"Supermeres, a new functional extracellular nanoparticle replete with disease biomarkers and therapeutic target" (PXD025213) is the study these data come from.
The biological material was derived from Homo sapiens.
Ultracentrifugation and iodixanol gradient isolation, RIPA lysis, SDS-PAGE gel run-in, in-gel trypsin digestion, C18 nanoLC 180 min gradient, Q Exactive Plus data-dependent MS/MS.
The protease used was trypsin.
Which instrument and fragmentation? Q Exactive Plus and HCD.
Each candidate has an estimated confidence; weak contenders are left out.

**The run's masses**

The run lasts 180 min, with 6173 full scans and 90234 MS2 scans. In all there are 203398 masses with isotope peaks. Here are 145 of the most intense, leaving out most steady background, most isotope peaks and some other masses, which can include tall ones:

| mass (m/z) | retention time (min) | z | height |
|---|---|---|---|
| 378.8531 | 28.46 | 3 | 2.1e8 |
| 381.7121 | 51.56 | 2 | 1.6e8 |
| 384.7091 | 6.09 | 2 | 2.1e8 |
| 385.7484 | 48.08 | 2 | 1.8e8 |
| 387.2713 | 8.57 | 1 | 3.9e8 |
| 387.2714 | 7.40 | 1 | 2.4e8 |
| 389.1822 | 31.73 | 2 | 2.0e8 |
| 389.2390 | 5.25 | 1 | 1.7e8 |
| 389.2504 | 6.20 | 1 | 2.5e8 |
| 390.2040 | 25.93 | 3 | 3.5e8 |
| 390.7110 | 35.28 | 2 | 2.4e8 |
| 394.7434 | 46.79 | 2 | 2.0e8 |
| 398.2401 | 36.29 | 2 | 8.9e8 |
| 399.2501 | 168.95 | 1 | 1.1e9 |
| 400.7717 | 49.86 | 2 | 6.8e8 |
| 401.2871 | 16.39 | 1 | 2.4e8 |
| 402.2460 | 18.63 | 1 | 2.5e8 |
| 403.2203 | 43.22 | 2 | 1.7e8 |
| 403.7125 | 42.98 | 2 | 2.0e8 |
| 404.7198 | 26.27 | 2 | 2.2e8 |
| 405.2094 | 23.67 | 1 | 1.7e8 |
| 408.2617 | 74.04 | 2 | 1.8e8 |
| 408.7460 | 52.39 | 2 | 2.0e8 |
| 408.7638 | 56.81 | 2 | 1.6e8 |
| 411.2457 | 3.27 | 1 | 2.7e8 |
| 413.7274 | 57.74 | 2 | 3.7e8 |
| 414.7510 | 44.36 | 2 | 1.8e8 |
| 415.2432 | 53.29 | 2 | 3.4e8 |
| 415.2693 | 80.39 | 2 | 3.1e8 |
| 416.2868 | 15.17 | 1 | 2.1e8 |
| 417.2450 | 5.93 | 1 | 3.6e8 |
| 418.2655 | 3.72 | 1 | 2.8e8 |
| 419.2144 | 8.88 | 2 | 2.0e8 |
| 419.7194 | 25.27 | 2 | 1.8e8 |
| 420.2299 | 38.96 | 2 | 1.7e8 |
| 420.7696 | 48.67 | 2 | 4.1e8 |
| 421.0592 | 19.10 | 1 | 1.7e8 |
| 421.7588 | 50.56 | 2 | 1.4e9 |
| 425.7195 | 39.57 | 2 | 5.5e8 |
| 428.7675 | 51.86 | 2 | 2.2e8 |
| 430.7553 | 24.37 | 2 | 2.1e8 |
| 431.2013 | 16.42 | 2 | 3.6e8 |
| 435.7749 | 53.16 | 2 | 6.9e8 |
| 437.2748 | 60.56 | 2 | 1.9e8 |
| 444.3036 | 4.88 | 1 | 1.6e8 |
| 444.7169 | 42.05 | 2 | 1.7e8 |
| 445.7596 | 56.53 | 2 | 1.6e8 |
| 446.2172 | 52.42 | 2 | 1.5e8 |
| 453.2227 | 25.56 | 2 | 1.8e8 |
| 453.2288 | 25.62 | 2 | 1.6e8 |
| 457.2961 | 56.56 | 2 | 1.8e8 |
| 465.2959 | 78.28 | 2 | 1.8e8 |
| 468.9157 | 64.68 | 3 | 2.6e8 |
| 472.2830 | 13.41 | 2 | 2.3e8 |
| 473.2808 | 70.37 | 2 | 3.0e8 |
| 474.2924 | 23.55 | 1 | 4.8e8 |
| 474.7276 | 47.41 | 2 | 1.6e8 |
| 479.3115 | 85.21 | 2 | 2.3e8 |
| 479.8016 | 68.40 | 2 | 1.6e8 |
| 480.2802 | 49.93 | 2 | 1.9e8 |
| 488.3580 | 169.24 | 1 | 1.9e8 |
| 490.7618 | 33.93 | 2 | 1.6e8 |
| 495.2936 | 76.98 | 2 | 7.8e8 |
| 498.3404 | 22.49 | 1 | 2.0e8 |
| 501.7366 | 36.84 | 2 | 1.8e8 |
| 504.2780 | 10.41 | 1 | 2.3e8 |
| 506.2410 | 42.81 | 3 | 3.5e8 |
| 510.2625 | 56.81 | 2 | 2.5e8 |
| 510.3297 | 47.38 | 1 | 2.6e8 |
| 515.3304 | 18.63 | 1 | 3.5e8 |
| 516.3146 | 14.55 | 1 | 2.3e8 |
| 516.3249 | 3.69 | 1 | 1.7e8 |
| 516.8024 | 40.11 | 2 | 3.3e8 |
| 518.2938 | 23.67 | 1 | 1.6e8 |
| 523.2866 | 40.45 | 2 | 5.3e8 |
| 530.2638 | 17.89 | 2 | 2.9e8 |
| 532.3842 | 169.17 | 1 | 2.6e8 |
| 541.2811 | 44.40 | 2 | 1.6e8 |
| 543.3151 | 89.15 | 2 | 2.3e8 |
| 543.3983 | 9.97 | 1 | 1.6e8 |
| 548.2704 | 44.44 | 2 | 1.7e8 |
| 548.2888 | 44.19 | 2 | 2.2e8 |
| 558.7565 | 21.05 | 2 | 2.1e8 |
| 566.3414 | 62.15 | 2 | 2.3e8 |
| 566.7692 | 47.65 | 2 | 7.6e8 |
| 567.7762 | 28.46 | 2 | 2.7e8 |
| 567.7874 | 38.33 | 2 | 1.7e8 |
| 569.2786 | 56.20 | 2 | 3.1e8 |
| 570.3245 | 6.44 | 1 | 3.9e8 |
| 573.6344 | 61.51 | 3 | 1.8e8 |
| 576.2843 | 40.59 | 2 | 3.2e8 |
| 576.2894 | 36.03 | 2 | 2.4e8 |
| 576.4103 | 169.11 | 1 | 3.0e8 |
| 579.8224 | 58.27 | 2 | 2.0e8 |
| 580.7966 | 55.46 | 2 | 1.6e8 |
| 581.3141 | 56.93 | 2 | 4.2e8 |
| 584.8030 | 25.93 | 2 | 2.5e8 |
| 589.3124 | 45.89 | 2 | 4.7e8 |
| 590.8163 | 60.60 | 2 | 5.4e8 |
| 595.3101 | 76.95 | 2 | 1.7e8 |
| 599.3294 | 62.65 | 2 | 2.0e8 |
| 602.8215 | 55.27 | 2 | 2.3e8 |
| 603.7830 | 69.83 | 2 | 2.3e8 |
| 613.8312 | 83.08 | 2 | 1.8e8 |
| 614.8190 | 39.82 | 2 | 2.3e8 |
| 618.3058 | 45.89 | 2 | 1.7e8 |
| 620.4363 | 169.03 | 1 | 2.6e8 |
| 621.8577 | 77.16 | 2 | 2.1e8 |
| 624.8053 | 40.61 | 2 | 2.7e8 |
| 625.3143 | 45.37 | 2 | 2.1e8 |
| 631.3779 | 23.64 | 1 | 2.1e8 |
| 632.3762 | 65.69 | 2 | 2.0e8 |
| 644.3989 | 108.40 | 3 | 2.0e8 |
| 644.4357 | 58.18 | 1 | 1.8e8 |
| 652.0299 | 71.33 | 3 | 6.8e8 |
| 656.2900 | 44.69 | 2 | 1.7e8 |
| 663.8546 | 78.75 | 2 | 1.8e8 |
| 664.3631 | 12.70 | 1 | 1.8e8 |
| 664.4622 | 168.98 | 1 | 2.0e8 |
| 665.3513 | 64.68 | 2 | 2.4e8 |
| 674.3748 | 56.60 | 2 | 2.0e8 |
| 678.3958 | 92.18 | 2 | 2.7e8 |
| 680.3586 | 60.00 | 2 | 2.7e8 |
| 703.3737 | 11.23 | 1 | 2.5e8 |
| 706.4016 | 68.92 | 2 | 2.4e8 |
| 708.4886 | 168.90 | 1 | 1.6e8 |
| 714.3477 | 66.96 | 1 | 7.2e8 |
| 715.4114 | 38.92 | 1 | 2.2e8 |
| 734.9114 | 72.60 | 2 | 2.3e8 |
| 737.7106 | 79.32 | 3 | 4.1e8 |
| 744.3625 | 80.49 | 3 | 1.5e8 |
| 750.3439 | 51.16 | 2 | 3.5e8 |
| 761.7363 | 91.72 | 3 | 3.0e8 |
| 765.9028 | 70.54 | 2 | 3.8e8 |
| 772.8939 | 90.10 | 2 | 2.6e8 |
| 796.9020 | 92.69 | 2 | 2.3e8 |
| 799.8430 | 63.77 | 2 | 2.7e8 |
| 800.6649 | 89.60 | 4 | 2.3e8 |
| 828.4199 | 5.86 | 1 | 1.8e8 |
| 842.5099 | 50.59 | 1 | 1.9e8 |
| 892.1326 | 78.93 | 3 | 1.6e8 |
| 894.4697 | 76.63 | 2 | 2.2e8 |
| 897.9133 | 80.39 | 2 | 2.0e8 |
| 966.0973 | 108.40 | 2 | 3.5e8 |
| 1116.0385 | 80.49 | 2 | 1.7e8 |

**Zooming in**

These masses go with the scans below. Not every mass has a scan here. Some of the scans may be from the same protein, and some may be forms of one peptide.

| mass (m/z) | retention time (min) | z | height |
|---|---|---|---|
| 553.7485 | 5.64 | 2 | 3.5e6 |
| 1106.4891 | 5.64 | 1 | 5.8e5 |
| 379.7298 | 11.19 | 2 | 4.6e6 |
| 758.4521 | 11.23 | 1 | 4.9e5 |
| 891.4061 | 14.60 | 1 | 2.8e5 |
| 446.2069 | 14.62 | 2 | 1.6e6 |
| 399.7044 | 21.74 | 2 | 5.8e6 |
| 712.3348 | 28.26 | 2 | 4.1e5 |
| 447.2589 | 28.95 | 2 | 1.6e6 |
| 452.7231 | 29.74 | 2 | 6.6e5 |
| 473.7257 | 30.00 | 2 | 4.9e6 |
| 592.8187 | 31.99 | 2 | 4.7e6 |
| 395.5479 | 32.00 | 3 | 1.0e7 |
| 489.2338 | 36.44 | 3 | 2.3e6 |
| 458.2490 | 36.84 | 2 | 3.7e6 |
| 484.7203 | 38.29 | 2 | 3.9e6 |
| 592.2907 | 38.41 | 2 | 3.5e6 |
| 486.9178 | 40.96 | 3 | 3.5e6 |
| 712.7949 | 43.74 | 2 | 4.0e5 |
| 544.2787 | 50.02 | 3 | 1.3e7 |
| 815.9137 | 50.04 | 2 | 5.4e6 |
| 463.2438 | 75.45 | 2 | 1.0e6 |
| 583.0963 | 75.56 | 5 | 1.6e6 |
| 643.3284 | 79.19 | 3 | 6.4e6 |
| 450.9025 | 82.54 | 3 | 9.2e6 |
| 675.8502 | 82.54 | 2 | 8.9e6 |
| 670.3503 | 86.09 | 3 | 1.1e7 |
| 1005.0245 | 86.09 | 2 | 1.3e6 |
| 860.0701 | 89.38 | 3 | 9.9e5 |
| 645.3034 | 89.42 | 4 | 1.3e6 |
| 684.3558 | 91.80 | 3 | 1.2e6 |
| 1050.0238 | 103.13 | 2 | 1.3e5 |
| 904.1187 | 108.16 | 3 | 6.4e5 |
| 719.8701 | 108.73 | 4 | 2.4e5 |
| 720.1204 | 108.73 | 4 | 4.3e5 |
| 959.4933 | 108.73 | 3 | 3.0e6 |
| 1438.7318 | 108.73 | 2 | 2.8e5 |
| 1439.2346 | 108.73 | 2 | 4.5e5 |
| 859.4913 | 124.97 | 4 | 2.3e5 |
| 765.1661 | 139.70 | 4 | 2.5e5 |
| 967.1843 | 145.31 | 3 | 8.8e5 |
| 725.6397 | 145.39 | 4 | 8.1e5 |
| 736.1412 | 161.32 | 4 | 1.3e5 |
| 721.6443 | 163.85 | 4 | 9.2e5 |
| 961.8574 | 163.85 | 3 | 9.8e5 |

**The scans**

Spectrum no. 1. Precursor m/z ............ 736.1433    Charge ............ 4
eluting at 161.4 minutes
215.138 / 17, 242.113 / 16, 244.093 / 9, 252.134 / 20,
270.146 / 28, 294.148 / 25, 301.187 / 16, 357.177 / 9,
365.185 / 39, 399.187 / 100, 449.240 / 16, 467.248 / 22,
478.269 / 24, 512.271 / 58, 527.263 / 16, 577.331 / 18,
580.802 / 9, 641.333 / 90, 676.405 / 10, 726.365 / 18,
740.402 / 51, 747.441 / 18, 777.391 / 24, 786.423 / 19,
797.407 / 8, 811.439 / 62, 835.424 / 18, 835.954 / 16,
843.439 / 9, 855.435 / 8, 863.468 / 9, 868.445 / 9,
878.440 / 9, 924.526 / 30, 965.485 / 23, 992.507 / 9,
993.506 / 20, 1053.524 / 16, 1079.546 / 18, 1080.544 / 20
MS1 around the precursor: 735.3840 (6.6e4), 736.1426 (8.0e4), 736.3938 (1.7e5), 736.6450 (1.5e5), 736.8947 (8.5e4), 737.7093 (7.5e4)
Top candidate: (ac)-LNEIVDAANAVISHIDQTALAVYIAM(ox)K
Est. probability: 0.90
Fragment assignments: 244.093 -> int. NE, 252.134 -> b2-H2O, 270.146 -> b2, 294.148 -> y2, 301.187 -> y3-CH4SO, 357.177 -> int. NEI, 365.185 -> y3, 399.187 -> b3, 478.269 -> y4, 512.271 -> b4, 577.331 -> y5-CH4SO, 641.333 -> y5, 676.405 -> y6-CH4SO, 726.365 -> b6, 740.402 -> y6, 747.441 -> y7-CH4SO, 786.423 -> y14-H2O 2+, 797.407 -> b7, 811.439 -> y7, 868.445 -> b8, 924.526 -> y8, 965.485 -> b18-NH3 2+, 1053.524 -> b10

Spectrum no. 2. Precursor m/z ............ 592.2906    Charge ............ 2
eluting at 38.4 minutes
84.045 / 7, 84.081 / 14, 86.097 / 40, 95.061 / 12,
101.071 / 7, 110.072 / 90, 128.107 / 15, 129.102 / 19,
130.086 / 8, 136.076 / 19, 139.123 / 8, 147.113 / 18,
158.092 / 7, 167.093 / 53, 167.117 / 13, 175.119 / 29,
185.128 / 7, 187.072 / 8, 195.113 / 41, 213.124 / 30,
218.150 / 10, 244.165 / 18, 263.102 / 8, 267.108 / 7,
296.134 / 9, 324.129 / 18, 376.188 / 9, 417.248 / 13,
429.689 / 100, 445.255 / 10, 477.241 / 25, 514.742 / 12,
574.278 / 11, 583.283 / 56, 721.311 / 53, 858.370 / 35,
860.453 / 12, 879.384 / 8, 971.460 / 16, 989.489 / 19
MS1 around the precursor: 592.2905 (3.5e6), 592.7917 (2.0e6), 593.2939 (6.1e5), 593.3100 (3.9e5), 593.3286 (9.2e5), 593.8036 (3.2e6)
Top candidate: H(cam)EQISDLER
Est. probability: 0.50
Next best: (cam)-HEQISDLER, probability 0.05; something unlisted, probability 0.45
Fragment assignments (best match): 84.045 -> immonium E-H2O, 86.097 -> immonium L/I, 101.071 -> immonium Q, 110.072 -> immonium H, 158.092 -> y1-NH3, 167.093 -> a1, 175.119 -> y1, 296.134 -> a2, 324.129 -> b2, 417.248 -> y3, 583.283 -> precursor-H2O 2+, 860.453 -> y7, 989.489 -> y8

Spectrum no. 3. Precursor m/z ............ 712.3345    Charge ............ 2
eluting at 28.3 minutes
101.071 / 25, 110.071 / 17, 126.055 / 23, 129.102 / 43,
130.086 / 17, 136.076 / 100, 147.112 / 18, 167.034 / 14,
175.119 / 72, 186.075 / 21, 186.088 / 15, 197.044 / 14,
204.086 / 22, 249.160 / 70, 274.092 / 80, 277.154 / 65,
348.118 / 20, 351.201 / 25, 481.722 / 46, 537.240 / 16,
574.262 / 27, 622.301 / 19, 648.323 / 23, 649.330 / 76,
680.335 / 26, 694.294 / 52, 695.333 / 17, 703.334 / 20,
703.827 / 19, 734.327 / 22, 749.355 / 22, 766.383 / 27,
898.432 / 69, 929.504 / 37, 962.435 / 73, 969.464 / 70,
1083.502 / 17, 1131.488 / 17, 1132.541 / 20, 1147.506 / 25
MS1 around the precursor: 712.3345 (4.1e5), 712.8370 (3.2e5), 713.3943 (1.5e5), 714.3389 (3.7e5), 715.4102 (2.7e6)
Top candidate: YLGQPEM(ox)GDKNR
Est. probability: 0.90
Fragment assignments: 101.071 -> immonium Q, 136.076 -> immonium Y, 175.119 -> y1, 249.160 -> a2, 277.154 -> b2, 481.722 -> y8 2+, 537.240 -> y9-NH3 2+, 574.262 -> y10 2+, 680.335 -> precursor-CH4SO 2+, 703.334 -> precursor-H2O 2+, 703.827 -> precursor-NH3 2+, 898.432 -> y8-CH4SO, 962.435 -> y8, 1147.506 -> y10

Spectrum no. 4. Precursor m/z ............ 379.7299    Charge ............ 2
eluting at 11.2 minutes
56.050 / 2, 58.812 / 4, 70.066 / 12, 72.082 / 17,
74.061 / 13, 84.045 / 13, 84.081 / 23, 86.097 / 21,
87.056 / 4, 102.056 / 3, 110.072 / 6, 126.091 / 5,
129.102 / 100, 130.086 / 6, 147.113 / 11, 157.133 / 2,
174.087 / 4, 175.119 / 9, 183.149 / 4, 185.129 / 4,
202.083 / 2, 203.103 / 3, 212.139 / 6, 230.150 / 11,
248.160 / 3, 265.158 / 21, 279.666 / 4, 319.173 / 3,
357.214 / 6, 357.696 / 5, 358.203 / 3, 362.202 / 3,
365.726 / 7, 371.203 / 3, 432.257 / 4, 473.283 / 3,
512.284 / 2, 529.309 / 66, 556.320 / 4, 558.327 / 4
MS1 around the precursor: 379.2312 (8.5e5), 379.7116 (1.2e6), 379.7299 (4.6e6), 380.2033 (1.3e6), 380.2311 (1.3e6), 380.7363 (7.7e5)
Top candidate: TKPLGSR
Est. probability: 0.95
Fragment assignments: 70.066 -> immonium P, 74.061 -> a1, 84.081 -> immonium K-NH3, 86.097 -> immonium L/I, 175.119 -> y1, 212.139 -> b2-H2O, 230.150 -> b2, 265.158 -> y5 2+, 319.173 -> y3, 432.257 -> y4, 512.284 -> y5-NH3, 529.309 -> y5

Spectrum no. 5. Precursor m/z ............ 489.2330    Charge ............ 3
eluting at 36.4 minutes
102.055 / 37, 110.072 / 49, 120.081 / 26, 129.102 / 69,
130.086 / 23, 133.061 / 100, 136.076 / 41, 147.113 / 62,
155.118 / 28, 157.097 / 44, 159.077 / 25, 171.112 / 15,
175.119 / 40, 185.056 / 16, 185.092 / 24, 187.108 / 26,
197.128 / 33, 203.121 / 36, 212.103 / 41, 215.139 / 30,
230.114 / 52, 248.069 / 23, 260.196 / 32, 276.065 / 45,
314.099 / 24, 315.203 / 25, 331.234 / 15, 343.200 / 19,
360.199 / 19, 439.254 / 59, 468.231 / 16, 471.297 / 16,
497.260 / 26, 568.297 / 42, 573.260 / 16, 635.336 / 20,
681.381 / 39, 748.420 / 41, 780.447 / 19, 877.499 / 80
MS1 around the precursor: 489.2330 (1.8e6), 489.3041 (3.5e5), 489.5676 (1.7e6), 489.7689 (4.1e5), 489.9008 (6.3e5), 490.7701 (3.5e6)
Top candidate: HADAEM(ox)TGYVVTR
Est. probability: 0.60
Next best: something unlisted, probability 0.40
Fragment assignments: 102.055 -> immonium E, 110.072 -> immonium H, 136.076 -> immonium Y, 175.119 -> y1

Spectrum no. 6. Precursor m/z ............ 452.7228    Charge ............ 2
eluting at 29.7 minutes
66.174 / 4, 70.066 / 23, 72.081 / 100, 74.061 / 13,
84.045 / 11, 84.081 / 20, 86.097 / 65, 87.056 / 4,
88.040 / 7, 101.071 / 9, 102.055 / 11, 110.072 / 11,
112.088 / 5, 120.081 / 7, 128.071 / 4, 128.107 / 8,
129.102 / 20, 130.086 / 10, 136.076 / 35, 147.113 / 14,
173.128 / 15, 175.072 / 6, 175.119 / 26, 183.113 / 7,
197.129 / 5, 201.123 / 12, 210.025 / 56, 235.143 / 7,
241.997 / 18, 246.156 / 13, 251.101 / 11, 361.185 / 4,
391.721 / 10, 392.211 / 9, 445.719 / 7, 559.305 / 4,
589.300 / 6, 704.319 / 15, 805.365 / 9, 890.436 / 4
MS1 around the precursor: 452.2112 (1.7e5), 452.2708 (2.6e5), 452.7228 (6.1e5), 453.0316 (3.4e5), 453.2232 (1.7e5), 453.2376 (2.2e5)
Top candidate: VTDLDDAR
Est. probability: 0.99
Fragment assignments: 72.081 -> immonium V, 74.061 -> immonium T, 86.097 -> immonium L/I, 88.040 -> immonium D, 112.088 -> immonium R-NH3, 173.128 -> a2, 175.119 -> y1, 183.113 -> b2-H2O, 201.123 -> b2, 246.156 -> y2, 361.185 -> y3, 589.300 -> y5, 704.319 -> y6, 805.365 -> y7

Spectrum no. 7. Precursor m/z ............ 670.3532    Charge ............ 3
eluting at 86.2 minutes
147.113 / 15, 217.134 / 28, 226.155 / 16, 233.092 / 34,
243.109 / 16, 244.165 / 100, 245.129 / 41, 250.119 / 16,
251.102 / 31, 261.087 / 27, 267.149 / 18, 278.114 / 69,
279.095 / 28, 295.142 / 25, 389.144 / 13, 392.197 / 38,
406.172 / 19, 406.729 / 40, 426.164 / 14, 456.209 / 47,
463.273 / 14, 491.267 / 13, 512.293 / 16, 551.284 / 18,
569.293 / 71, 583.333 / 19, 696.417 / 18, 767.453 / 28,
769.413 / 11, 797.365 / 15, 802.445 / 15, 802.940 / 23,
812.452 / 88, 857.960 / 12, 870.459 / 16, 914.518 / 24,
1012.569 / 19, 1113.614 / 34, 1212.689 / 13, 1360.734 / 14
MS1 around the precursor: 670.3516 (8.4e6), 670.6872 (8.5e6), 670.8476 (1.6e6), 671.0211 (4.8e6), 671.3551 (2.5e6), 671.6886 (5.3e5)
Top candidate: YNQPFFVTSLPDDKIPK
Est. probability: 0.99
Fragment assignments: 147.113 -> y1, 217.134 -> int. PF-CO, 226.155 -> y2-H2O, 243.109 -> int. NQ, 244.165 -> y2, 245.129 -> int. PF, 250.119 -> a2, 261.087 -> b2-NH3, 267.149 -> int. FF-CO, 278.114 -> b2, 295.142 -> int. FF, 389.144 -> b3-NH3, 392.197 -> int. PFF, 406.172 -> b3, 406.729 -> y7 2+, 456.209 -> int. PDDK, 463.273 -> y8 2+, 491.267 -> int. PFFV, 569.293 -> int. PDDKI, 797.365 -> b6, 802.445 -> y14 2+, 802.940 -> y14 2+ 13C, 812.452 -> y7, 857.960 -> y15-NH3 2+, 1012.569 -> y9, 1113.614 -> y10, 1212.689 -> y11

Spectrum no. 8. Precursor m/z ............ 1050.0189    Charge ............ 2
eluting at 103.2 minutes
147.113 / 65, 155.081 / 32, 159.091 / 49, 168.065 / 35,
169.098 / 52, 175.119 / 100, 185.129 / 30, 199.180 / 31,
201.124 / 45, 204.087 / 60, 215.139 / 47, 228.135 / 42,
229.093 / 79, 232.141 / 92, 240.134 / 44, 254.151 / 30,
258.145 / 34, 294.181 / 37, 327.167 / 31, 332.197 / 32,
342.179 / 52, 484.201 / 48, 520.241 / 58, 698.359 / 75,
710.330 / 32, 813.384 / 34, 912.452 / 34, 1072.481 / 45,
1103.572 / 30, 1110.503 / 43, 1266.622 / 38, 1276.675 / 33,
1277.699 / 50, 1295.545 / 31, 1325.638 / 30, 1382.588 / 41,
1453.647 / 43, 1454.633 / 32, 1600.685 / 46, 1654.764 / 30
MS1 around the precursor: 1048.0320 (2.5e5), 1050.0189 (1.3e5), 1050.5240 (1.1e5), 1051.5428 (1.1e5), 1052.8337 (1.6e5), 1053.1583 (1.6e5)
Top candidate: (cam)-ISFDLAEYTADVDGVGTLR
Est. probability: 0.40
Next best: something unlisted, probability 0.60
Fragment assignments: 175.119 -> y1, 240.134 -> b2-H2O, 258.145 -> b2, 520.241 -> b4, 912.452 -> y17-H2O 2+, 1103.572 -> y11, 1266.622 -> y12

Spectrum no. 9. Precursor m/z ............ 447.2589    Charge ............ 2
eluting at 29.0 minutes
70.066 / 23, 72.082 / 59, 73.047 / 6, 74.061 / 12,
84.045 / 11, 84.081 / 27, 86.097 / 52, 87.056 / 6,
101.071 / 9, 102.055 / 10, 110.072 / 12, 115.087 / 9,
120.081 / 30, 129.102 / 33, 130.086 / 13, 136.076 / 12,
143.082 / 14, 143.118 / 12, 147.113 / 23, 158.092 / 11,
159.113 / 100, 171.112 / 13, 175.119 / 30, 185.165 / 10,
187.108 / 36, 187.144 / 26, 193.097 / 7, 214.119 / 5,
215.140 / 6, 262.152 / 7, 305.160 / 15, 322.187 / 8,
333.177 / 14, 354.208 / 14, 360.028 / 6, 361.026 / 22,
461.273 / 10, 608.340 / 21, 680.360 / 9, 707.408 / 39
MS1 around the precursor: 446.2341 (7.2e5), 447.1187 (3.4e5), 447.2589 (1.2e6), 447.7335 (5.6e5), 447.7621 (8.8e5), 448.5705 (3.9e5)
Top candidate: SVVFKGEK
Est. probability: 0.99
Fragment assignments: 72.082 -> immonium V, 84.045 -> immonium E-H2O, 84.081 -> immonium K-NH3, 102.055 -> immonium E, 120.081 -> immonium F, 129.102 -> y1-H2O, 130.086 -> y1-NH3, 147.113 -> y1, 159.113 -> a2, 187.108 -> b2, 333.177 -> y3, 354.208 -> y6 2+, 461.273 -> y4, 608.340 -> y5, 707.408 -> y6

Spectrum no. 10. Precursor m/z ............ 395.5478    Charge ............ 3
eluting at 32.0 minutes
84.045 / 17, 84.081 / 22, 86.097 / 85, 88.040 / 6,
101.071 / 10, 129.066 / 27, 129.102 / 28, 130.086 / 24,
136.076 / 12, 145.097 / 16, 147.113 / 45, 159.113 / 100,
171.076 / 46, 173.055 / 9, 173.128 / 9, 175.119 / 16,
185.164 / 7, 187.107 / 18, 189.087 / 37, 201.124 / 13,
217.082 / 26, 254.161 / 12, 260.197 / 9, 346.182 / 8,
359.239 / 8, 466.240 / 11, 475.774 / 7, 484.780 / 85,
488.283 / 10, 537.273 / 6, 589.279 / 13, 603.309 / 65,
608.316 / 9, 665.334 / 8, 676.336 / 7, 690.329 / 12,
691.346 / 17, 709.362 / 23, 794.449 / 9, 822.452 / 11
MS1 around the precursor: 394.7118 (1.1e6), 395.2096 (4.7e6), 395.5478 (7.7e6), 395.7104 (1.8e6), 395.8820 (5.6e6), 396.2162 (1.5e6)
Top candidate: TDPRPDAATIK
Est. probability: 0.90
Fragment assignments: 84.081 -> immonium K-NH3, 86.097 -> immonium L/I, 88.040 -> immonium D, 129.102 -> y1-H2O, 130.086 -> y1-NH3, 147.113 -> y1, 189.087 -> a2, 217.082 -> b2, 260.197 -> y2, 466.240 -> int. DPRP, 475.774 -> y9-H2O 2+, 484.780 -> y9 2+, 608.316 -> int. PRPDAA

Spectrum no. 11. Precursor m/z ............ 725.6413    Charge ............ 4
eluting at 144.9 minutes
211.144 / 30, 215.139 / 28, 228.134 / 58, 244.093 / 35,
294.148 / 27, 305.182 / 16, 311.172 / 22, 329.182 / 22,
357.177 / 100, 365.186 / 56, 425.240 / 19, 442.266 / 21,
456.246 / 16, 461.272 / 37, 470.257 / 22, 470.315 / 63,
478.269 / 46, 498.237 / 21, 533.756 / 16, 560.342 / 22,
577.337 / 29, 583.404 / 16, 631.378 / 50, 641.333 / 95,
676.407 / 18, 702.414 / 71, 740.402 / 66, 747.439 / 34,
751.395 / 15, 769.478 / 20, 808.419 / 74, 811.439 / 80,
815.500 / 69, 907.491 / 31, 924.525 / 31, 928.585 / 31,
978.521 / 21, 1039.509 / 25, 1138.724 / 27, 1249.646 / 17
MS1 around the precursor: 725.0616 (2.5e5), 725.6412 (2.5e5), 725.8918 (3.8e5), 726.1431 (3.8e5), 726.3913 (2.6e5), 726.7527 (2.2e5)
Against scan 1, this peptide measures about 42.01 Da lighter. Recurring here: that scan's y2, y3, y4, y5, y6, y7 and y8. Shifted by that mass: scan 1's b2 to 228.134, b3 to 357.177, b4 to 470.257.
Top candidate: LNEIVDAANAVISHIDQTALAVYIAM(ox)K
Est. probability: 0.90
Fragment assignments: 228.134 -> b2, 244.093 -> int. NE, 294.148 -> y2, 329.182 -> a3, 357.177 -> b3, 365.186 -> y3, 442.266 -> a4, 456.246 -> int. NEIV, 470.257 -> b4, 478.269 -> y4, 577.337 -> y5-CH4SO, 641.333 -> y5, 676.407 -> y6-CH4SO, 740.402 -> y6, 747.439 -> y7-CH4SO, 808.419 -> b8-H2O, 811.439 -> y7, 907.491 -> y8-NH3, 924.525 -> y8

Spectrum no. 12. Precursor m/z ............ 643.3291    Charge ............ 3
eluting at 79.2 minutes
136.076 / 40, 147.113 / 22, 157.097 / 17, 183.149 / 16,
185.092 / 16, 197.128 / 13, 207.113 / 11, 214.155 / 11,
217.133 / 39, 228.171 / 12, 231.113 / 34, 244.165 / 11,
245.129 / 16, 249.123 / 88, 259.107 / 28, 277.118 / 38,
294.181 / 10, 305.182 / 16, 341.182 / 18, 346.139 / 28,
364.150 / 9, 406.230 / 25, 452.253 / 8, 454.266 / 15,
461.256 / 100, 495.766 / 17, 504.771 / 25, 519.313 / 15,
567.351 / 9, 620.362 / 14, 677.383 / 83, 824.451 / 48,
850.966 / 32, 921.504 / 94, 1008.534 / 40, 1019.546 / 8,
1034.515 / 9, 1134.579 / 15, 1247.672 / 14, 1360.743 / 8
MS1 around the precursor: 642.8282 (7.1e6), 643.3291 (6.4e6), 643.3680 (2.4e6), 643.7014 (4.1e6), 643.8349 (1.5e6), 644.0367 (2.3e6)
Top candidate: none found

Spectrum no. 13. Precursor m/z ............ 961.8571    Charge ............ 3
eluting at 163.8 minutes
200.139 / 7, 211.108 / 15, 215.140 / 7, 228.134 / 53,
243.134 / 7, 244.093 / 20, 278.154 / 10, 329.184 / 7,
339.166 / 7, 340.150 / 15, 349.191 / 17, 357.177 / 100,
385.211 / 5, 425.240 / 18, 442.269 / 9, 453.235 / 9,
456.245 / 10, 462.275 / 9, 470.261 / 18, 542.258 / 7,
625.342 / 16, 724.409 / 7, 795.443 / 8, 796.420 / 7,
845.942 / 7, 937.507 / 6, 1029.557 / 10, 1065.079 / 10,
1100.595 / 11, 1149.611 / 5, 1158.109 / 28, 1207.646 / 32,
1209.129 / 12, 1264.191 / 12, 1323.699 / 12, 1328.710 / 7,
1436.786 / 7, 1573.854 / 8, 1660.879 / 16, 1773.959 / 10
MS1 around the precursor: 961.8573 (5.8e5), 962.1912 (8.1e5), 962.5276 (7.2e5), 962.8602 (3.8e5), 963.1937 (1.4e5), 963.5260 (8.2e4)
Relative to scan 11, the neutral mass is about 15.99 Da lighter. Recurring here: scan 11's b2, b3 and b4. Moved by the same mass: that scan's y2 to 278.154, y3 to 349.191, y4 to 462.275, y5 to 625.342, y6 to 724.409.
Top candidate: LNEIVDAANAVISHIDQTALAVYIAMK
Est. probability: 0.99
Fragment assignments: 200.139 -> a2, 211.108 -> b2-NH3, 215.140 -> int. EI-CO, 228.134 -> b2, 243.134 -> int. EI, 244.093 -> int. NE, 278.154 -> y2, 329.184 -> a3, 339.166 -> b3-H2O, 340.150 -> b3-NH3, 349.191 -> y3, 357.177 -> b3, 442.269 -> a4, 453.235 -> b4-NH3, 456.245 -> int. NEIV, 462.275 -> y4, 470.261 -> b4, 625.342 -> y5, 724.409 -> y6, 795.443 -> y7, 1029.557 -> y19 2+, 1065.079 -> y20 2+, 1100.595 -> y21 2+, 1158.109 -> y22 2+, 1207.646 -> y23 2+, 1264.191 -> y24 2+, 1323.699 -> y12, 1328.710 -> y25 2+, 1436.786 -> y13, 1573.854 -> y14, 1660.879 -> y15, 1773.959 -> y16

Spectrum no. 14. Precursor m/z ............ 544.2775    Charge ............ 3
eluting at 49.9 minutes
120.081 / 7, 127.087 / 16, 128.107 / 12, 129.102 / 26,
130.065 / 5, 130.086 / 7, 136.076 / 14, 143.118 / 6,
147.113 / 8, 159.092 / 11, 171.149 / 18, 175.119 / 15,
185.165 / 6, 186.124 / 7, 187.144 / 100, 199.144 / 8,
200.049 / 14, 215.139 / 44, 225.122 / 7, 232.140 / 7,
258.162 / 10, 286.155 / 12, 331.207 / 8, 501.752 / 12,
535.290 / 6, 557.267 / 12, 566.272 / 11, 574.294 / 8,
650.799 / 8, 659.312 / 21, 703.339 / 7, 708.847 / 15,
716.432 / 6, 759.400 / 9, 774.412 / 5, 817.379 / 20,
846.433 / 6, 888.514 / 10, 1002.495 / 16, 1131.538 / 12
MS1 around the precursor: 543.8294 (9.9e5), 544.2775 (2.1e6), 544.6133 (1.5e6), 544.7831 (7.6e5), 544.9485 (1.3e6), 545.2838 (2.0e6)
Top candidate: TIVWEGKNENEVGR
Est. probability: 0.99
Fragment assignments: 159.092 -> immonium W, 175.119 -> y1, 186.124 -> int. GK, 187.144 -> a2, 215.139 -> b2, 232.140 -> y2, 258.162 -> int. VW-CO, 286.155 -> int. VW, 331.207 -> y3, 501.752 -> y9 2+, 557.267 -> y5-NH3, 566.272 -> y10 2+, 574.294 -> y5, 659.312 -> y11 2+, 703.339 -> y6, 708.847 -> y12 2+, 817.379 -> y7, 1002.495 -> y9, 1131.538 -> y10

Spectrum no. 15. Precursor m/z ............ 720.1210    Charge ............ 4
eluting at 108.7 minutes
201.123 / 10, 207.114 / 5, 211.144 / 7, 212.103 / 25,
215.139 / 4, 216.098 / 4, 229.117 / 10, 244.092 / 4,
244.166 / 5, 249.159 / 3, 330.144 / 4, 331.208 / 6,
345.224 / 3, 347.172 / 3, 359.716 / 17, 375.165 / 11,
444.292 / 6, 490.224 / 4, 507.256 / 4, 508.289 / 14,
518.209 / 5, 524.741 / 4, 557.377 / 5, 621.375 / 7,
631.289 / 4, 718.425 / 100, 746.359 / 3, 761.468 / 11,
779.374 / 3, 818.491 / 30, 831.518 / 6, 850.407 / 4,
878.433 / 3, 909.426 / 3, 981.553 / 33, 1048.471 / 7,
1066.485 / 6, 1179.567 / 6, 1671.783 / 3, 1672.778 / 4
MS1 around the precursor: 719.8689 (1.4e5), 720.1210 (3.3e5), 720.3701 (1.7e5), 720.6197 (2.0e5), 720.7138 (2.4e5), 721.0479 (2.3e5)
Top candidate: LDSSDIYNELKETYPNYLPLYVAR isolated at M+1
Est. probability: 0.80
Next best: something unlisted, probability 0.20
Fragment assignments: 201.123 -> a2, 211.144 -> int. LP, 212.103 -> int. PN, 216.098 -> int. NE-CO, 229.117 -> b2, 244.092 -> int. NE, 345.224 -> y3, 359.716 -> y6 2+, 375.165 -> int. YPN, 508.289 -> y4, 518.209 -> b5, 621.375 -> y5, 631.289 -> b6, 718.425 -> y6, 746.359 -> b13-NH3 2+, 831.518 -> y7, 1671.783 -> b14, 1672.778 -> b14 13C

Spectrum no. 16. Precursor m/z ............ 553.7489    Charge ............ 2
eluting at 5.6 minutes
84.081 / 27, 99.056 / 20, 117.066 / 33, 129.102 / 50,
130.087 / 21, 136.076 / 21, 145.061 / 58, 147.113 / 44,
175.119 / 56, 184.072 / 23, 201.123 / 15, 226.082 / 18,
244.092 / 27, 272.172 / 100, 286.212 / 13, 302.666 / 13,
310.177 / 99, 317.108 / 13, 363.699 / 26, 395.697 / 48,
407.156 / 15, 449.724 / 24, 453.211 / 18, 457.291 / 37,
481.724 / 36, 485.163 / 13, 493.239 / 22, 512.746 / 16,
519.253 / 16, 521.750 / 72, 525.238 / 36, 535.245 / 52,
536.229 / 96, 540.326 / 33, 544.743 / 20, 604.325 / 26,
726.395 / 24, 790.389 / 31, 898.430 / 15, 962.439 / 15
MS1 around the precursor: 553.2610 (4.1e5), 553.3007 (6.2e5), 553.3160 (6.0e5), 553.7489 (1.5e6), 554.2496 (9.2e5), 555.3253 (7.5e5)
Top candidate: GSGDGEM(ox)GKPR
Est. probability: 0.99
Fragment assignments: 84.081 -> immonium K-NH3, 117.066 -> a2, 145.061 -> b2, 175.119 -> y1, 184.072 -> b3-H2O, 272.172 -> y2, 302.666 -> y5 2+, 317.108 -> b4, 363.699 -> y7-CH4SO 2+, 395.697 -> y7 2+, 449.724 -> y9-CH4SO 2+, 453.211 -> y8 2+, 457.291 -> y4, 481.724 -> y9 2+, 485.163 -> b6-H2O, 493.239 -> y10-CH4SO 2+, 521.750 -> precursor-CH4SO 2+, 525.238 -> y10 2+, 540.326 -> y5-CH4SO, 544.743 -> precursor-H2O 2+, 604.325 -> y5, 726.395 -> y7-CH4SO, 790.389 -> y7, 962.439 -> y9

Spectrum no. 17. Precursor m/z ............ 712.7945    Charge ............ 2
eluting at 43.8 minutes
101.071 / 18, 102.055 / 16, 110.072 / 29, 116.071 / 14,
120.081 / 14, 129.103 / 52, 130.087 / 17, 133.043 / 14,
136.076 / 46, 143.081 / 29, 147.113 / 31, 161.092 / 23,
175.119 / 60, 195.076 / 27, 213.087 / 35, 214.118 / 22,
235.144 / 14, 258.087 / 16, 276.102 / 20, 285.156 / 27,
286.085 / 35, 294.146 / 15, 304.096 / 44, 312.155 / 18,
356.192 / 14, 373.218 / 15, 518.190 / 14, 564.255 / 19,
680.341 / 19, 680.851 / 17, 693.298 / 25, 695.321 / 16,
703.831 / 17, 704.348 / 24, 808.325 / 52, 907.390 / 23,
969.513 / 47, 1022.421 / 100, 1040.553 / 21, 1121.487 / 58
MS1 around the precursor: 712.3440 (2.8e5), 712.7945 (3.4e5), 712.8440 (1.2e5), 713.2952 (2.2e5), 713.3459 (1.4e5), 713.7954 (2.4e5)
Top candidate: (ac)-TC(cam)VDVDEC(cam)ATGR
Est. probability: 0.85
Next best: something unlisted, probability 0.15
Fragment assignments: 102.055 -> immonium E, 116.071 -> a1, 133.043 -> immonium C(cam), 175.119 -> y1, 276.102 -> a2, 286.085 -> b2-H2O, 304.096 -> b2, 518.190 -> b4, 564.255 -> y5, 693.298 -> y6, 808.325 -> y7, 907.390 -> y8, 1022.421 -> y9, 1121.487 -> y10

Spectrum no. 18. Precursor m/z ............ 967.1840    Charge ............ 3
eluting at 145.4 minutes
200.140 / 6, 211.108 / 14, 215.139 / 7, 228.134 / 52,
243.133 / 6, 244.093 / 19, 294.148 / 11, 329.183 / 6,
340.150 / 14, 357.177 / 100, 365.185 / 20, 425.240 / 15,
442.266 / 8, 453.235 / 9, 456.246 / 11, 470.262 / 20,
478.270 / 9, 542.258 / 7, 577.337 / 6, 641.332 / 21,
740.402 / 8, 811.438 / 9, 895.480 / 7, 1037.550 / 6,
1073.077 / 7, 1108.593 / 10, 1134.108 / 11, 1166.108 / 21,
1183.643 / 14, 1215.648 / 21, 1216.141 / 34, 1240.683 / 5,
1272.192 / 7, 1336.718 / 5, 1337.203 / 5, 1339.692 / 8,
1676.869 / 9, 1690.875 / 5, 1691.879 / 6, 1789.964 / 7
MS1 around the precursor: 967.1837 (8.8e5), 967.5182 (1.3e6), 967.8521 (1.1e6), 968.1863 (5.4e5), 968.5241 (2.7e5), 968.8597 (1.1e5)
Same neutral mass as scan 11, in a different charge state and at about the same time. Recurring here: scan 11's b3, b4, y2, y3, y4, y5, y6 and y7.
Top candidate: LNEIVDAANAVISHIDQTALAVYIAM(ox)K
Est. probability: 0.99
Fragment assignments: 200.140 -> a2, 211.108 -> b2-NH3, 215.139 -> int. EI-CO, 228.134 -> b2, 243.133 -> int. EI, 244.093 -> int. NE, 294.148 -> y2, 329.183 -> a3, 340.150 -> b3-NH3, 357.177 -> b3, 365.185 -> y3, 442.266 -> a4, 453.235 -> b4-NH3, 456.246 -> int. NEIV, 470.262 -> b4, 478.270 -> y4, 577.337 -> y5-CH4SO, 641.332 -> y5, 740.402 -> y6, 811.438 -> y7, 895.480 -> y16 2+, 1037.550 -> y19 2+, 1073.077 -> y20 2+, 1108.593 -> y21 2+, 1134.108 -> y22-CH4SO 2+, 1166.108 -> y22 2+, 1183.643 -> y23-CH4SO 2+, 1215.648 -> y23 2+, 1216.141 -> y23 2+ 13C, 1272.192 -> y24 2+, 1339.692 -> y12, 1676.869 -> y15, 1789.964 -> y16

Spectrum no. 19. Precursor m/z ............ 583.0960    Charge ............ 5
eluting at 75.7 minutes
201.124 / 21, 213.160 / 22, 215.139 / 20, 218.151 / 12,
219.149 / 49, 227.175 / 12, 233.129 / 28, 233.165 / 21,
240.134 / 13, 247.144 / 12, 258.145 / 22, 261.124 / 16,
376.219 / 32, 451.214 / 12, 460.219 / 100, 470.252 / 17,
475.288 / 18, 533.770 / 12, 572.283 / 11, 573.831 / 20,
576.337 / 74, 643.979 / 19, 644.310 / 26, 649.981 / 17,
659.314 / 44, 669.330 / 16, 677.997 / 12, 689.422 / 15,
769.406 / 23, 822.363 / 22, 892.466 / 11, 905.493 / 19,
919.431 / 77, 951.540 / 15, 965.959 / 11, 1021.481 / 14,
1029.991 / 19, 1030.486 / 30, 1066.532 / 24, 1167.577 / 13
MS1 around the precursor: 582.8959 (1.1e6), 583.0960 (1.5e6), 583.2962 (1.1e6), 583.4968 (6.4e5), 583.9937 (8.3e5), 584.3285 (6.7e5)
Top candidate: EKDNDLHWEPIRDPAGGQYLTVSAAK isolated at M+1
Est. probability: 0.85
Next best: something unlisted, probability 0.15
Fragment assignments: 201.124 -> y2-NH3, 218.151 -> y2, 240.134 -> b2-H2O, 258.145 -> b2, 376.219 -> y4, 475.288 -> y5, 576.337 -> y6, 644.310 -> b17 3+, 689.422 -> y7, 965.959 -> b17 2+, 1021.481 -> b18-NH3 2+, 1029.991 -> b18 2+, 1030.486 -> b18 2+ 13C

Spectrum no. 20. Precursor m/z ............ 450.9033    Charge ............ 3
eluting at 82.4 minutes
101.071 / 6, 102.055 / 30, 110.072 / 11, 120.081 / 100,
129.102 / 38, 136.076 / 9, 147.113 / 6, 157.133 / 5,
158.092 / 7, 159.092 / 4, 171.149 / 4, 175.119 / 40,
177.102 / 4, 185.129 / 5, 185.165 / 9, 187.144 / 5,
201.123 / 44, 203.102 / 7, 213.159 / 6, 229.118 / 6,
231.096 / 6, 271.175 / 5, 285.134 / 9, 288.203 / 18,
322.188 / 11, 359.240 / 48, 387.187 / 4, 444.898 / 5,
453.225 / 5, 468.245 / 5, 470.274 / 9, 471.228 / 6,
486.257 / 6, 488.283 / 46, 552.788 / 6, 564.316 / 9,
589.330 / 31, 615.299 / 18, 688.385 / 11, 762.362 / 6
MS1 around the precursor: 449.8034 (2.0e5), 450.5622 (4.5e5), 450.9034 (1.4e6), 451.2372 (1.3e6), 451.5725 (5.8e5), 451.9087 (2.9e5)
Top candidate: DLKEEFTEALR
Est. probability: 0.99
Fragment assignments: 102.055 -> immonium E, 120.081 -> immonium F, 157.133 -> int. AL-CO, 158.092 -> y1-NH3, 175.119 -> y1, 185.129 -> int. AL, 201.123 -> a2, 203.102 -> int. TE-CO, 229.118 -> b2, 231.096 -> int. TE, 271.175 -> y2-NH3, 288.203 -> y2, 359.240 -> y3, 387.187 -> int. KEE, 444.898 -> precursor-H2O 3+, 468.245 -> b4-H2O, 470.274 -> y4-H2O, 486.257 -> b4, 488.283 -> y4, 552.788 -> y9-H2O 2+, 589.330 -> y5, 615.299 -> b5, 762.362 -> b6

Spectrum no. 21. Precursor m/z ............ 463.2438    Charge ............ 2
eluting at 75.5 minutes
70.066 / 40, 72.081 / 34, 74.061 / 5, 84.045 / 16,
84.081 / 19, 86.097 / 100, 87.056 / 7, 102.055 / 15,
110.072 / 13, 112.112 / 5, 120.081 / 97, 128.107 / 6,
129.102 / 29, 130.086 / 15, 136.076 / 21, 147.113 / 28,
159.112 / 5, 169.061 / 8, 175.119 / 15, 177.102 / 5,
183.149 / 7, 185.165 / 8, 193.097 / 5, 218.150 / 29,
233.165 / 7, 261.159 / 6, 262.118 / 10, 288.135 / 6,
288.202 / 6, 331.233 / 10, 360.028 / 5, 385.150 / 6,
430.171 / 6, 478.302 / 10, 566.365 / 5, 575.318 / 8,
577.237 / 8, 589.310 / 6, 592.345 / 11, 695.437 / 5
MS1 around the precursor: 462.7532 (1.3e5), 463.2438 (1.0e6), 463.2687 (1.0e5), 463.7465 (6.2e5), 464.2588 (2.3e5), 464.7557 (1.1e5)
Top candidate: EGFNFLAK
Est. probability: 0.99
Fragment assignments: 84.045 -> immonium E-H2O, 84.081 -> immonium K-NH3, 86.097 -> immonium L/I, 87.056 -> immonium N, 102.055 -> a1, 120.081 -> immonium F, 129.102 -> y1-H2O, 130.086 -> y1-NH3, 147.113 -> y1, 169.061 -> b2-H2O, 218.150 -> y2, 233.165 -> int. FL-CO, 261.159 -> int. FL, 262.118 -> int. FN, 331.233 -> y3, 430.171 -> b4-H2O, 478.302 -> y4, 575.318 -> y5-NH3, 577.237 -> b5-H2O, 592.345 -> y5

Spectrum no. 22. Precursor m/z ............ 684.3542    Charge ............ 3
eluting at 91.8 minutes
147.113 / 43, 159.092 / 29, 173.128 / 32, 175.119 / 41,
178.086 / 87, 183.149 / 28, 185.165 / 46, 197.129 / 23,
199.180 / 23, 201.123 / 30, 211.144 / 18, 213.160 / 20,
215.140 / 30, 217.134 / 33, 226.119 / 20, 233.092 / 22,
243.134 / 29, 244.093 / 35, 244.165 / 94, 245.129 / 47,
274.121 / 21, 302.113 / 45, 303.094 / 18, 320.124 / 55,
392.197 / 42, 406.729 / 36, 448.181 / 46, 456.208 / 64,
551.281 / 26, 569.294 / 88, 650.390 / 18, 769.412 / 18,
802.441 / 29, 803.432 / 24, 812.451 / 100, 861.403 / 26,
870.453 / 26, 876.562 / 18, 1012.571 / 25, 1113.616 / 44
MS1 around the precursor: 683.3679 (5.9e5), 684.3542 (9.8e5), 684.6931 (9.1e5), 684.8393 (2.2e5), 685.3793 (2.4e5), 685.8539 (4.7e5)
Top candidate: (ac)-YNQPFFVTSLPDDKIPK
Est. probability: 0.40
Next best: something unlisted, probability 0.60
Fragment assignments: 147.113 -> y1, 173.128 -> int. VT-CO, 178.086 -> a1, 183.149 -> int. LP-CO, 201.123 -> int. VT, 211.144 -> int. LP, 217.134 -> int. PF-CO, 226.119 -> int. QP, 244.165 -> y2, 245.129 -> int. PF, 302.113 -> b2-H2O, 303.094 -> b2-NH3, 320.124 -> b2, 392.197 -> int. PFF, 406.729 -> y7 2+, 448.181 -> b3, 456.208 -> int. PDDK, 569.294 -> int. PDDKI, 802.441 -> y14 2+, 812.451 -> y7, 1012.571 -> y9, 1113.616 -> y10

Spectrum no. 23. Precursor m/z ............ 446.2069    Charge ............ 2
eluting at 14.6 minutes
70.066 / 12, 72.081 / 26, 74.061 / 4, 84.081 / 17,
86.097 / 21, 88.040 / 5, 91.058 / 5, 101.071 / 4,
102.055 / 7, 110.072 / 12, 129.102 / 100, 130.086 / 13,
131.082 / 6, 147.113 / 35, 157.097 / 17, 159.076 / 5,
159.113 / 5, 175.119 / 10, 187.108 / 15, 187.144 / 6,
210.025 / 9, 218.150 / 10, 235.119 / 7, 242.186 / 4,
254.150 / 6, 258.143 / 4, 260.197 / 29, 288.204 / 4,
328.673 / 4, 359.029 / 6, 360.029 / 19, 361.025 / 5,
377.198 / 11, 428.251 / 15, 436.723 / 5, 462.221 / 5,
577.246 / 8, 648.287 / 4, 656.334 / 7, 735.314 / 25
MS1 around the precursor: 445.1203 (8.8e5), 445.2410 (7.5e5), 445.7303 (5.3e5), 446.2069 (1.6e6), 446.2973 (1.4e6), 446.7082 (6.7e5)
Top candidate: GVSADDEAK
Est. probability: 0.99
Fragment assignments: 72.081 -> immonium V, 84.081 -> immonium K-NH3, 88.040 -> immonium D, 102.055 -> immonium E, 129.102 -> a2, 130.086 -> y1-NH3, 131.082 -> int. SA-CO, 147.113 -> y1, 157.097 -> b2, 159.076 -> int. SA, 159.113 -> int. VS-CO, 187.108 -> int. VS, 218.150 -> y2, 258.143 -> int. VSA, 462.221 -> y4, 577.246 -> y5, 648.287 -> y6, 735.314 -> y7

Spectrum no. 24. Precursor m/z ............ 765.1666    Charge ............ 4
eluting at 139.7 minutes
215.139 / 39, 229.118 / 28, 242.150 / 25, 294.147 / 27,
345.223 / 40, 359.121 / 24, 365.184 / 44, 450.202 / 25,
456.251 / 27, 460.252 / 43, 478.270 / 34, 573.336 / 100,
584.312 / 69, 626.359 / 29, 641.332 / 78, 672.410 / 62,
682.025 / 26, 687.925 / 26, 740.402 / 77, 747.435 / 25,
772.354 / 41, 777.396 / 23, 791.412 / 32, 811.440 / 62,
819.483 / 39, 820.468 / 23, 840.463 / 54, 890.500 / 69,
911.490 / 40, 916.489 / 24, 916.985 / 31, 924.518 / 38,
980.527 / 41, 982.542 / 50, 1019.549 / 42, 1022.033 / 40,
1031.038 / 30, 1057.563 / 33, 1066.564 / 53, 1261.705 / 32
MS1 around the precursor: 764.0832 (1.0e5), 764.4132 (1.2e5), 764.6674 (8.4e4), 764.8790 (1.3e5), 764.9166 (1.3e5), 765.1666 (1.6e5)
Top candidate: RLNEIVDAANAVISHIDQTALAVYIAM(ox)K isolated at M+2
Est. probability: 0.99
Fragment assignments: 229.118 -> int. ID, 294.147 -> y2, 365.184 -> y3, 456.251 -> b8 2+, 478.270 -> y4, 584.312 -> b11 2+, 626.359 -> b5, 641.332 -> y5, 740.402 -> y6, 811.440 -> y7, 840.463 -> b7, 911.490 -> b8, 916.489 -> b17 2+, 916.985 -> b17 2+ 13C, 924.518 -> y8, 980.527 -> b18 2+, 982.542 -> b9, 1022.033 -> b19-H2O 2+, 1031.038 -> b19 2+, 1057.563 -> b20-H2O 2+, 1066.564 -> b20 2+

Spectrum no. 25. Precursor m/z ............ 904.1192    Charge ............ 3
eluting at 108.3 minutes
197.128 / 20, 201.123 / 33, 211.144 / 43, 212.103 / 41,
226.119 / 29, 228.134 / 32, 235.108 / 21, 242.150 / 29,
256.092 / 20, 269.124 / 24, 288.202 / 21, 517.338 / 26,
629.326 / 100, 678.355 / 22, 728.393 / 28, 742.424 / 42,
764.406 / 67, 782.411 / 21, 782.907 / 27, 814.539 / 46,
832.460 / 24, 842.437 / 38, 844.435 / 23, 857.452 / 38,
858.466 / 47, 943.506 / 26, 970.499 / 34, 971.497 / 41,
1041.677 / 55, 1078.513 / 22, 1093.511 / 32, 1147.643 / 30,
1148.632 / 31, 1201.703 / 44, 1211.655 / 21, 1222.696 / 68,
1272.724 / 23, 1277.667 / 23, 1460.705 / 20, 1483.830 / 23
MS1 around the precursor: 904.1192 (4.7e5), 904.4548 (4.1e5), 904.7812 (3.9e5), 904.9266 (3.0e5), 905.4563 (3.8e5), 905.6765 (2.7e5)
Top candidate: GTQLM(ox)NGTSM(ox)SSPNAC(cam)GGIALILSGLK
Est. probability: 0.60
Next best: something unlisted, probability 0.40
Fragment assignments: 228.134 -> int. GGI, 242.150 -> int. GIA, 269.124 -> b3-H2O, 517.338 -> y5, 742.424 -> y15 2+, 814.539 -> y8, 1041.677 -> y11, 1201.703 -> y12, 1272.724 -> y13, 1483.830 -> y15

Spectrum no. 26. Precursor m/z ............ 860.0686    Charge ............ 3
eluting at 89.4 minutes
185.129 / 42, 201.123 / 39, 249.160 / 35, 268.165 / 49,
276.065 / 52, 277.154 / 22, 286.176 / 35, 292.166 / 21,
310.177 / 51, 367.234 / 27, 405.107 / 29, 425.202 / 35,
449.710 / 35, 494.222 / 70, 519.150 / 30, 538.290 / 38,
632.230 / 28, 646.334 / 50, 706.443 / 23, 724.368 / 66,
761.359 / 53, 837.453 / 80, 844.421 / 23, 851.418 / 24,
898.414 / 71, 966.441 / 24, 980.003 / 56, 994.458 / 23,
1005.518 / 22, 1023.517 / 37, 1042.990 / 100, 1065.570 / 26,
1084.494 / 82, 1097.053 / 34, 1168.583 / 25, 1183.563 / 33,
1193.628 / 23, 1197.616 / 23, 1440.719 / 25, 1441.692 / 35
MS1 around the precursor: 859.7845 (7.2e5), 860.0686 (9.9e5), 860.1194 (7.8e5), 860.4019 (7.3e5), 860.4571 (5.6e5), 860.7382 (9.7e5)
Top candidate: KYSDPGPVYDC(cam)LVWHDGEVWR
Est. probability: 0.90
Fragment assignments: 292.166 -> b2, 449.710 -> y7 2+, 494.222 -> b4, 646.334 -> y5, 761.359 -> y6, 844.421 -> b8, 898.414 -> y7, 994.458 -> y16 2+, 1042.990 -> y17 2+, 1084.494 -> y8, 1183.563 -> y9

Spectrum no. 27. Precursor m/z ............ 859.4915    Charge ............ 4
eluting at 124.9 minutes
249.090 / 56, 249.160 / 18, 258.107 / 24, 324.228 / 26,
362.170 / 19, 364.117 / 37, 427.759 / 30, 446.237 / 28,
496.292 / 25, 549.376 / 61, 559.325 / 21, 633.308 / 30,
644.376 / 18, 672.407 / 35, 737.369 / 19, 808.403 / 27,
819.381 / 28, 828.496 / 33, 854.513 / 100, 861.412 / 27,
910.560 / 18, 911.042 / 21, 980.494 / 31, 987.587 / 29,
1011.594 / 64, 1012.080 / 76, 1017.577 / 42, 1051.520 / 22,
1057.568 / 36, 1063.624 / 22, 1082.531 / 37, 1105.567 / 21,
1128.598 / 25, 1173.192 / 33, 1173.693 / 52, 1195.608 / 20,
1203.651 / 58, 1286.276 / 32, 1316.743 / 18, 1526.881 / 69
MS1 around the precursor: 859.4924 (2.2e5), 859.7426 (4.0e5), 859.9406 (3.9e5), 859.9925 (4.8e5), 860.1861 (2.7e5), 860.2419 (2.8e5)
Top candidate: M(ox)TDLTSSIPKPLLPVGNKPLIWYPLNLLER
Est. probability: 0.90
Fragment assignments: 249.090 -> b2, 324.228 -> int. PLL, 364.117 -> b3, 427.759 -> y7 2+, 496.292 -> int. PVGNK, 549.376 -> int. PKPLL, 644.376 -> y5, 854.513 -> y7, 1011.594 -> y17 2+, 1017.577 -> y8, 1173.192 -> y20 2+, 1173.693 -> y20 2+ 13C, 1203.651 -> y9, 1316.743 -> y10, 1526.881 -> y12

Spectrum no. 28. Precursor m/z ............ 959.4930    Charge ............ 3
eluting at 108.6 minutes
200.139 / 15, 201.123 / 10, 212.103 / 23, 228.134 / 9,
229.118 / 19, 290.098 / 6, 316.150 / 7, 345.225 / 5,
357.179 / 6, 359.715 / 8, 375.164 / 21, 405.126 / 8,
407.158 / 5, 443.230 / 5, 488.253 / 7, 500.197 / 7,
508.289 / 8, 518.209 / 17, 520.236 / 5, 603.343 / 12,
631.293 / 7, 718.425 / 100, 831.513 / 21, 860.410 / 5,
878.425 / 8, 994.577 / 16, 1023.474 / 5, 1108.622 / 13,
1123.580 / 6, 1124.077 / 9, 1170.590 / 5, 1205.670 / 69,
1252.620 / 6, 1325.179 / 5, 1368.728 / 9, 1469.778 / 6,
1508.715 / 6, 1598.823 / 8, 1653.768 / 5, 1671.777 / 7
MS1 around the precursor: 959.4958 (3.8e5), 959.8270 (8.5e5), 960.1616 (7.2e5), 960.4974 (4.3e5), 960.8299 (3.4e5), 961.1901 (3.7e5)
Top candidate: LDSSDIYNELKETYPNYLPLYVAR
Est. probability: 0.99
Fragment assignments: 201.123 -> a2, 212.103 -> int. PN, 229.118 -> b2, 290.098 -> int. DSS, 316.150 -> b3, 345.225 -> y3, 357.179 -> int. NEL, 359.715 -> y6 2+, 375.164 -> int. YPN, 405.126 -> int. DSSD, 407.158 -> int. YNE, 488.253 -> int. PNYL, 500.197 -> b5-H2O, 508.289 -> y4, 518.209 -> b5, 603.343 -> y10 2+, 631.293 -> b6, 718.425 -> y6, 831.513 -> y7, 994.577 -> y8, 1023.474 -> b17 2+, 1108.622 -> y9, 1123.580 -> y18 2+, 1124.077 -> y18 2+ 13C, 1205.670 -> y10, 1368.728 -> y11, 1469.778 -> y12, 1508.715 -> b13, 1598.823 -> y13, 1653.768 -> b14-H2O, 1671.777 -> b14

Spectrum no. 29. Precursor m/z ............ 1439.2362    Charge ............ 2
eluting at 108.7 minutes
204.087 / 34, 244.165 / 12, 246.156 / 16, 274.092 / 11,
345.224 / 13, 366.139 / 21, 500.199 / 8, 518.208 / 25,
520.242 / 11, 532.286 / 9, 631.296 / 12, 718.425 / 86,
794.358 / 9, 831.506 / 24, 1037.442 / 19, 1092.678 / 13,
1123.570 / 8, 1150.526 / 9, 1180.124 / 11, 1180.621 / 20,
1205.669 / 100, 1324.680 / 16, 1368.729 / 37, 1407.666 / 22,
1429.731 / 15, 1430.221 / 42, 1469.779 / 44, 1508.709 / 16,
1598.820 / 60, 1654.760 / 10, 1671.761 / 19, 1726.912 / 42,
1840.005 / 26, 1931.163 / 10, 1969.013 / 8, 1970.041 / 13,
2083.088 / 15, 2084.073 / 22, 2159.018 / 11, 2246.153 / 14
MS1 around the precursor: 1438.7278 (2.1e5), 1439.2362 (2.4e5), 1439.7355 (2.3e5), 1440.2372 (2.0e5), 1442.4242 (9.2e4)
Top candidate: LDSSDIYNELKETYPNYLPLYVAR isolated at M+1
Est. probability: 0.99
Fragment assignments: 246.156 -> y2, 345.224 -> y3, 500.199 -> b5-H2O, 518.208 -> b5, 520.242 -> int. IYNE, 631.296 -> b6, 718.425 -> y6, 794.358 -> b7, 831.506 -> y7, 1037.442 -> b9, 1123.570 -> y18 2+, 1150.526 -> b10, 1180.124 -> y19 2+, 1180.621 -> y19 2+ 13C, 1205.669 -> y10, 1324.680 -> y22 2+, 1368.729 -> y11, 1407.666 -> b12, 1429.731 -> precursor-H2O 2+, 1430.221 -> precursor-NH3 2+, 1469.779 -> y12, 1508.709 -> b13, 1598.820 -> y13, 1654.760 -> b14-NH3, 1671.761 -> b14, 1726.912 -> y14, 1840.005 -> y15, 2083.088 -> y17, 2159.018 -> b18, 2246.153 -> y18

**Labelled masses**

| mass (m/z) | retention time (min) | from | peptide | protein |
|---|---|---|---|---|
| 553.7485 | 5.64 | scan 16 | GSGDGEM(ox)GKPR | GMDS |
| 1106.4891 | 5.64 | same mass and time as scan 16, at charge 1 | GSGDGEM(ox)GKPR | GMDS |
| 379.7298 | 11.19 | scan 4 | TKPLGSR | TPP2 |
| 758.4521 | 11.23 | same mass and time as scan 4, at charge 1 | TKPLGSR | TPP2 |
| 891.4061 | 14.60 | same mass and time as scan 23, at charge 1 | GVSADDEAK | NPNT |
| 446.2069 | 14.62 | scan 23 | GVSADDEAK | NPNT |
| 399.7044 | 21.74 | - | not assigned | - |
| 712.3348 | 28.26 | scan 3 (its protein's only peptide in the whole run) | YLGQPEM(ox)GDKNR | MED18 (rests on one peptide) |
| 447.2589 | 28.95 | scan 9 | SVVFKGEK | NPNT |
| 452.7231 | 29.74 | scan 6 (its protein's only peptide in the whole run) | VTDLDDAR | PKDCC (rests on one peptide) |
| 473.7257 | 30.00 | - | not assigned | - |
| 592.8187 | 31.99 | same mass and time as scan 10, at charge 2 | TDPRPDAATIK | TPP2 |
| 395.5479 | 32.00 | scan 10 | TDPRPDAATIK | TPP2 |
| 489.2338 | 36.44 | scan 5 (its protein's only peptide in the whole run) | HADAEM(ox)TGYVVTR (uncertain) | MAPK13, if the peptide is right (rests on one peptide) |
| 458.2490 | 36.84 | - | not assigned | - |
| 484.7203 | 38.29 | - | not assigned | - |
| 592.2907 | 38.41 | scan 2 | H(cam)EQISDLER (only a guess) | TPP2, if the peptide is right |
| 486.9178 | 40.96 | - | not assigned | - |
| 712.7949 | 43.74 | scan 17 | (ac)-TC(cam)VDVDEC(cam)ATGR | NPNT |
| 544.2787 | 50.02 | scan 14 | TIVWEGKNENEVGR | GMDS |
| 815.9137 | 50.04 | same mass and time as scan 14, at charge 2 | TIVWEGKNENEVGR | GMDS |
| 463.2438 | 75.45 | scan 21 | EGFNFLAK | ATG7 |
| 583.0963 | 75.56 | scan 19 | EKDNDLHWEPIRDPAGGQYLTVSAAK isolated at M+1 | NPNT |
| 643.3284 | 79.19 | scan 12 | not assigned | - |
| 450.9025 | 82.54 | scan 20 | DLKEEFTEALR | TPP2 |
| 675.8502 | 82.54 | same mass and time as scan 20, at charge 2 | DLKEEFTEALR | TPP2 |
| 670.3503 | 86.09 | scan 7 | YNQPFFVTSLPDDKIPK | TPP2 |
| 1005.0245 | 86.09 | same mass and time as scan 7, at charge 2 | YNQPFFVTSLPDDKIPK | TPP2 |
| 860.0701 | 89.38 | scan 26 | KYSDPGPVYDC(cam)LVWHDGEVWR | TPP2 |
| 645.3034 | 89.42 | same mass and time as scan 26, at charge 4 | KYSDPGPVYDC(cam)LVWHDGEVWR | TPP2 |
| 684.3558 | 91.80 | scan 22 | (ac)-YNQPFFVTSLPDDKIPK (only a guess) | TPP2, if the peptide is right |
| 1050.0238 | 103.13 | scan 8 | (cam)-ISFDLAEYTADVDGVGTLR (only a guess) | GMDS, if the peptide is right |
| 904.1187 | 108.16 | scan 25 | GTQLM(ox)NGTSM(ox)SSPNAC(cam)GGIALILSGLK (uncertain) | TPP2, if the peptide is right |
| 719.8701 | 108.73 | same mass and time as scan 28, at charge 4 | LDSSDIYNELKETYPNYLPLYVAR | TPP2 |
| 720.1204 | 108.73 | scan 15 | LDSSDIYNELKETYPNYLPLYVAR isolated at M+1 (uncertain) | TPP2, if the peptide is right |
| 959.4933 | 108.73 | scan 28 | LDSSDIYNELKETYPNYLPLYVAR | TPP2 |
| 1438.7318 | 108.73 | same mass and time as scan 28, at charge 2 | LDSSDIYNELKETYPNYLPLYVAR | TPP2 |
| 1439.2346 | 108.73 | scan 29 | LDSSDIYNELKETYPNYLPLYVAR isolated at M+1 | TPP2 |
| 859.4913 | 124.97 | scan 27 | M(ox)TDLTSSIPKPLLPVGNKPLIWYPLNLLER | EIF2B3 |
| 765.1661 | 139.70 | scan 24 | RLNEIVDAANAVISHIDQTALAVYIAM(ox)K isolated at M+2 | TPP2 |
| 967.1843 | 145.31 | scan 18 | LNEIVDAANAVISHIDQTALAVYIAM(ox)K | TPP2 |
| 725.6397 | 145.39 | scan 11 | LNEIVDAANAVISHIDQTALAVYIAM(ox)K | TPP2 |
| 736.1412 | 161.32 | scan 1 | (ac)-LNEIVDAANAVISHIDQTALAVYIAM(ox)K | TPP2 |
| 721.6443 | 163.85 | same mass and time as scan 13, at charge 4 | LNEIVDAANAVISHIDQTALAVYIAMK | TPP2 |
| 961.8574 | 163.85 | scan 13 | LNEIVDAANAVISHIDQTALAVYIAMK | TPP2 |

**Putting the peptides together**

- Scans 1, 4, 7, 10, 11, 13, 18, 20, 24, 26, 28 and 29: 8 peptides of Tripeptidyl-peptidase 2 (TPP2, P29144). These scans cover residues 187-207, 804-810, 945-961, 1016-1026, 1036-1059 and 1072-1110 of its 1249 residues. Scans 2, 15, 22 and 25 may belong here too.
- Scans 9, 17, 19 and 23: 4 peptides of Nephronectin (NPNT, Q6UXI9). These scans cover residues 166-177, 404-412, 434-459 and 534-541 of its 565 residues.
- Scans 14 and 16: 2 peptides of GDP-mannose 4,6 dehydratase (GMDS, O60547). These scans cover residues 13-23 and 295-308 of its 372 residues. Scan 8 may belong here too.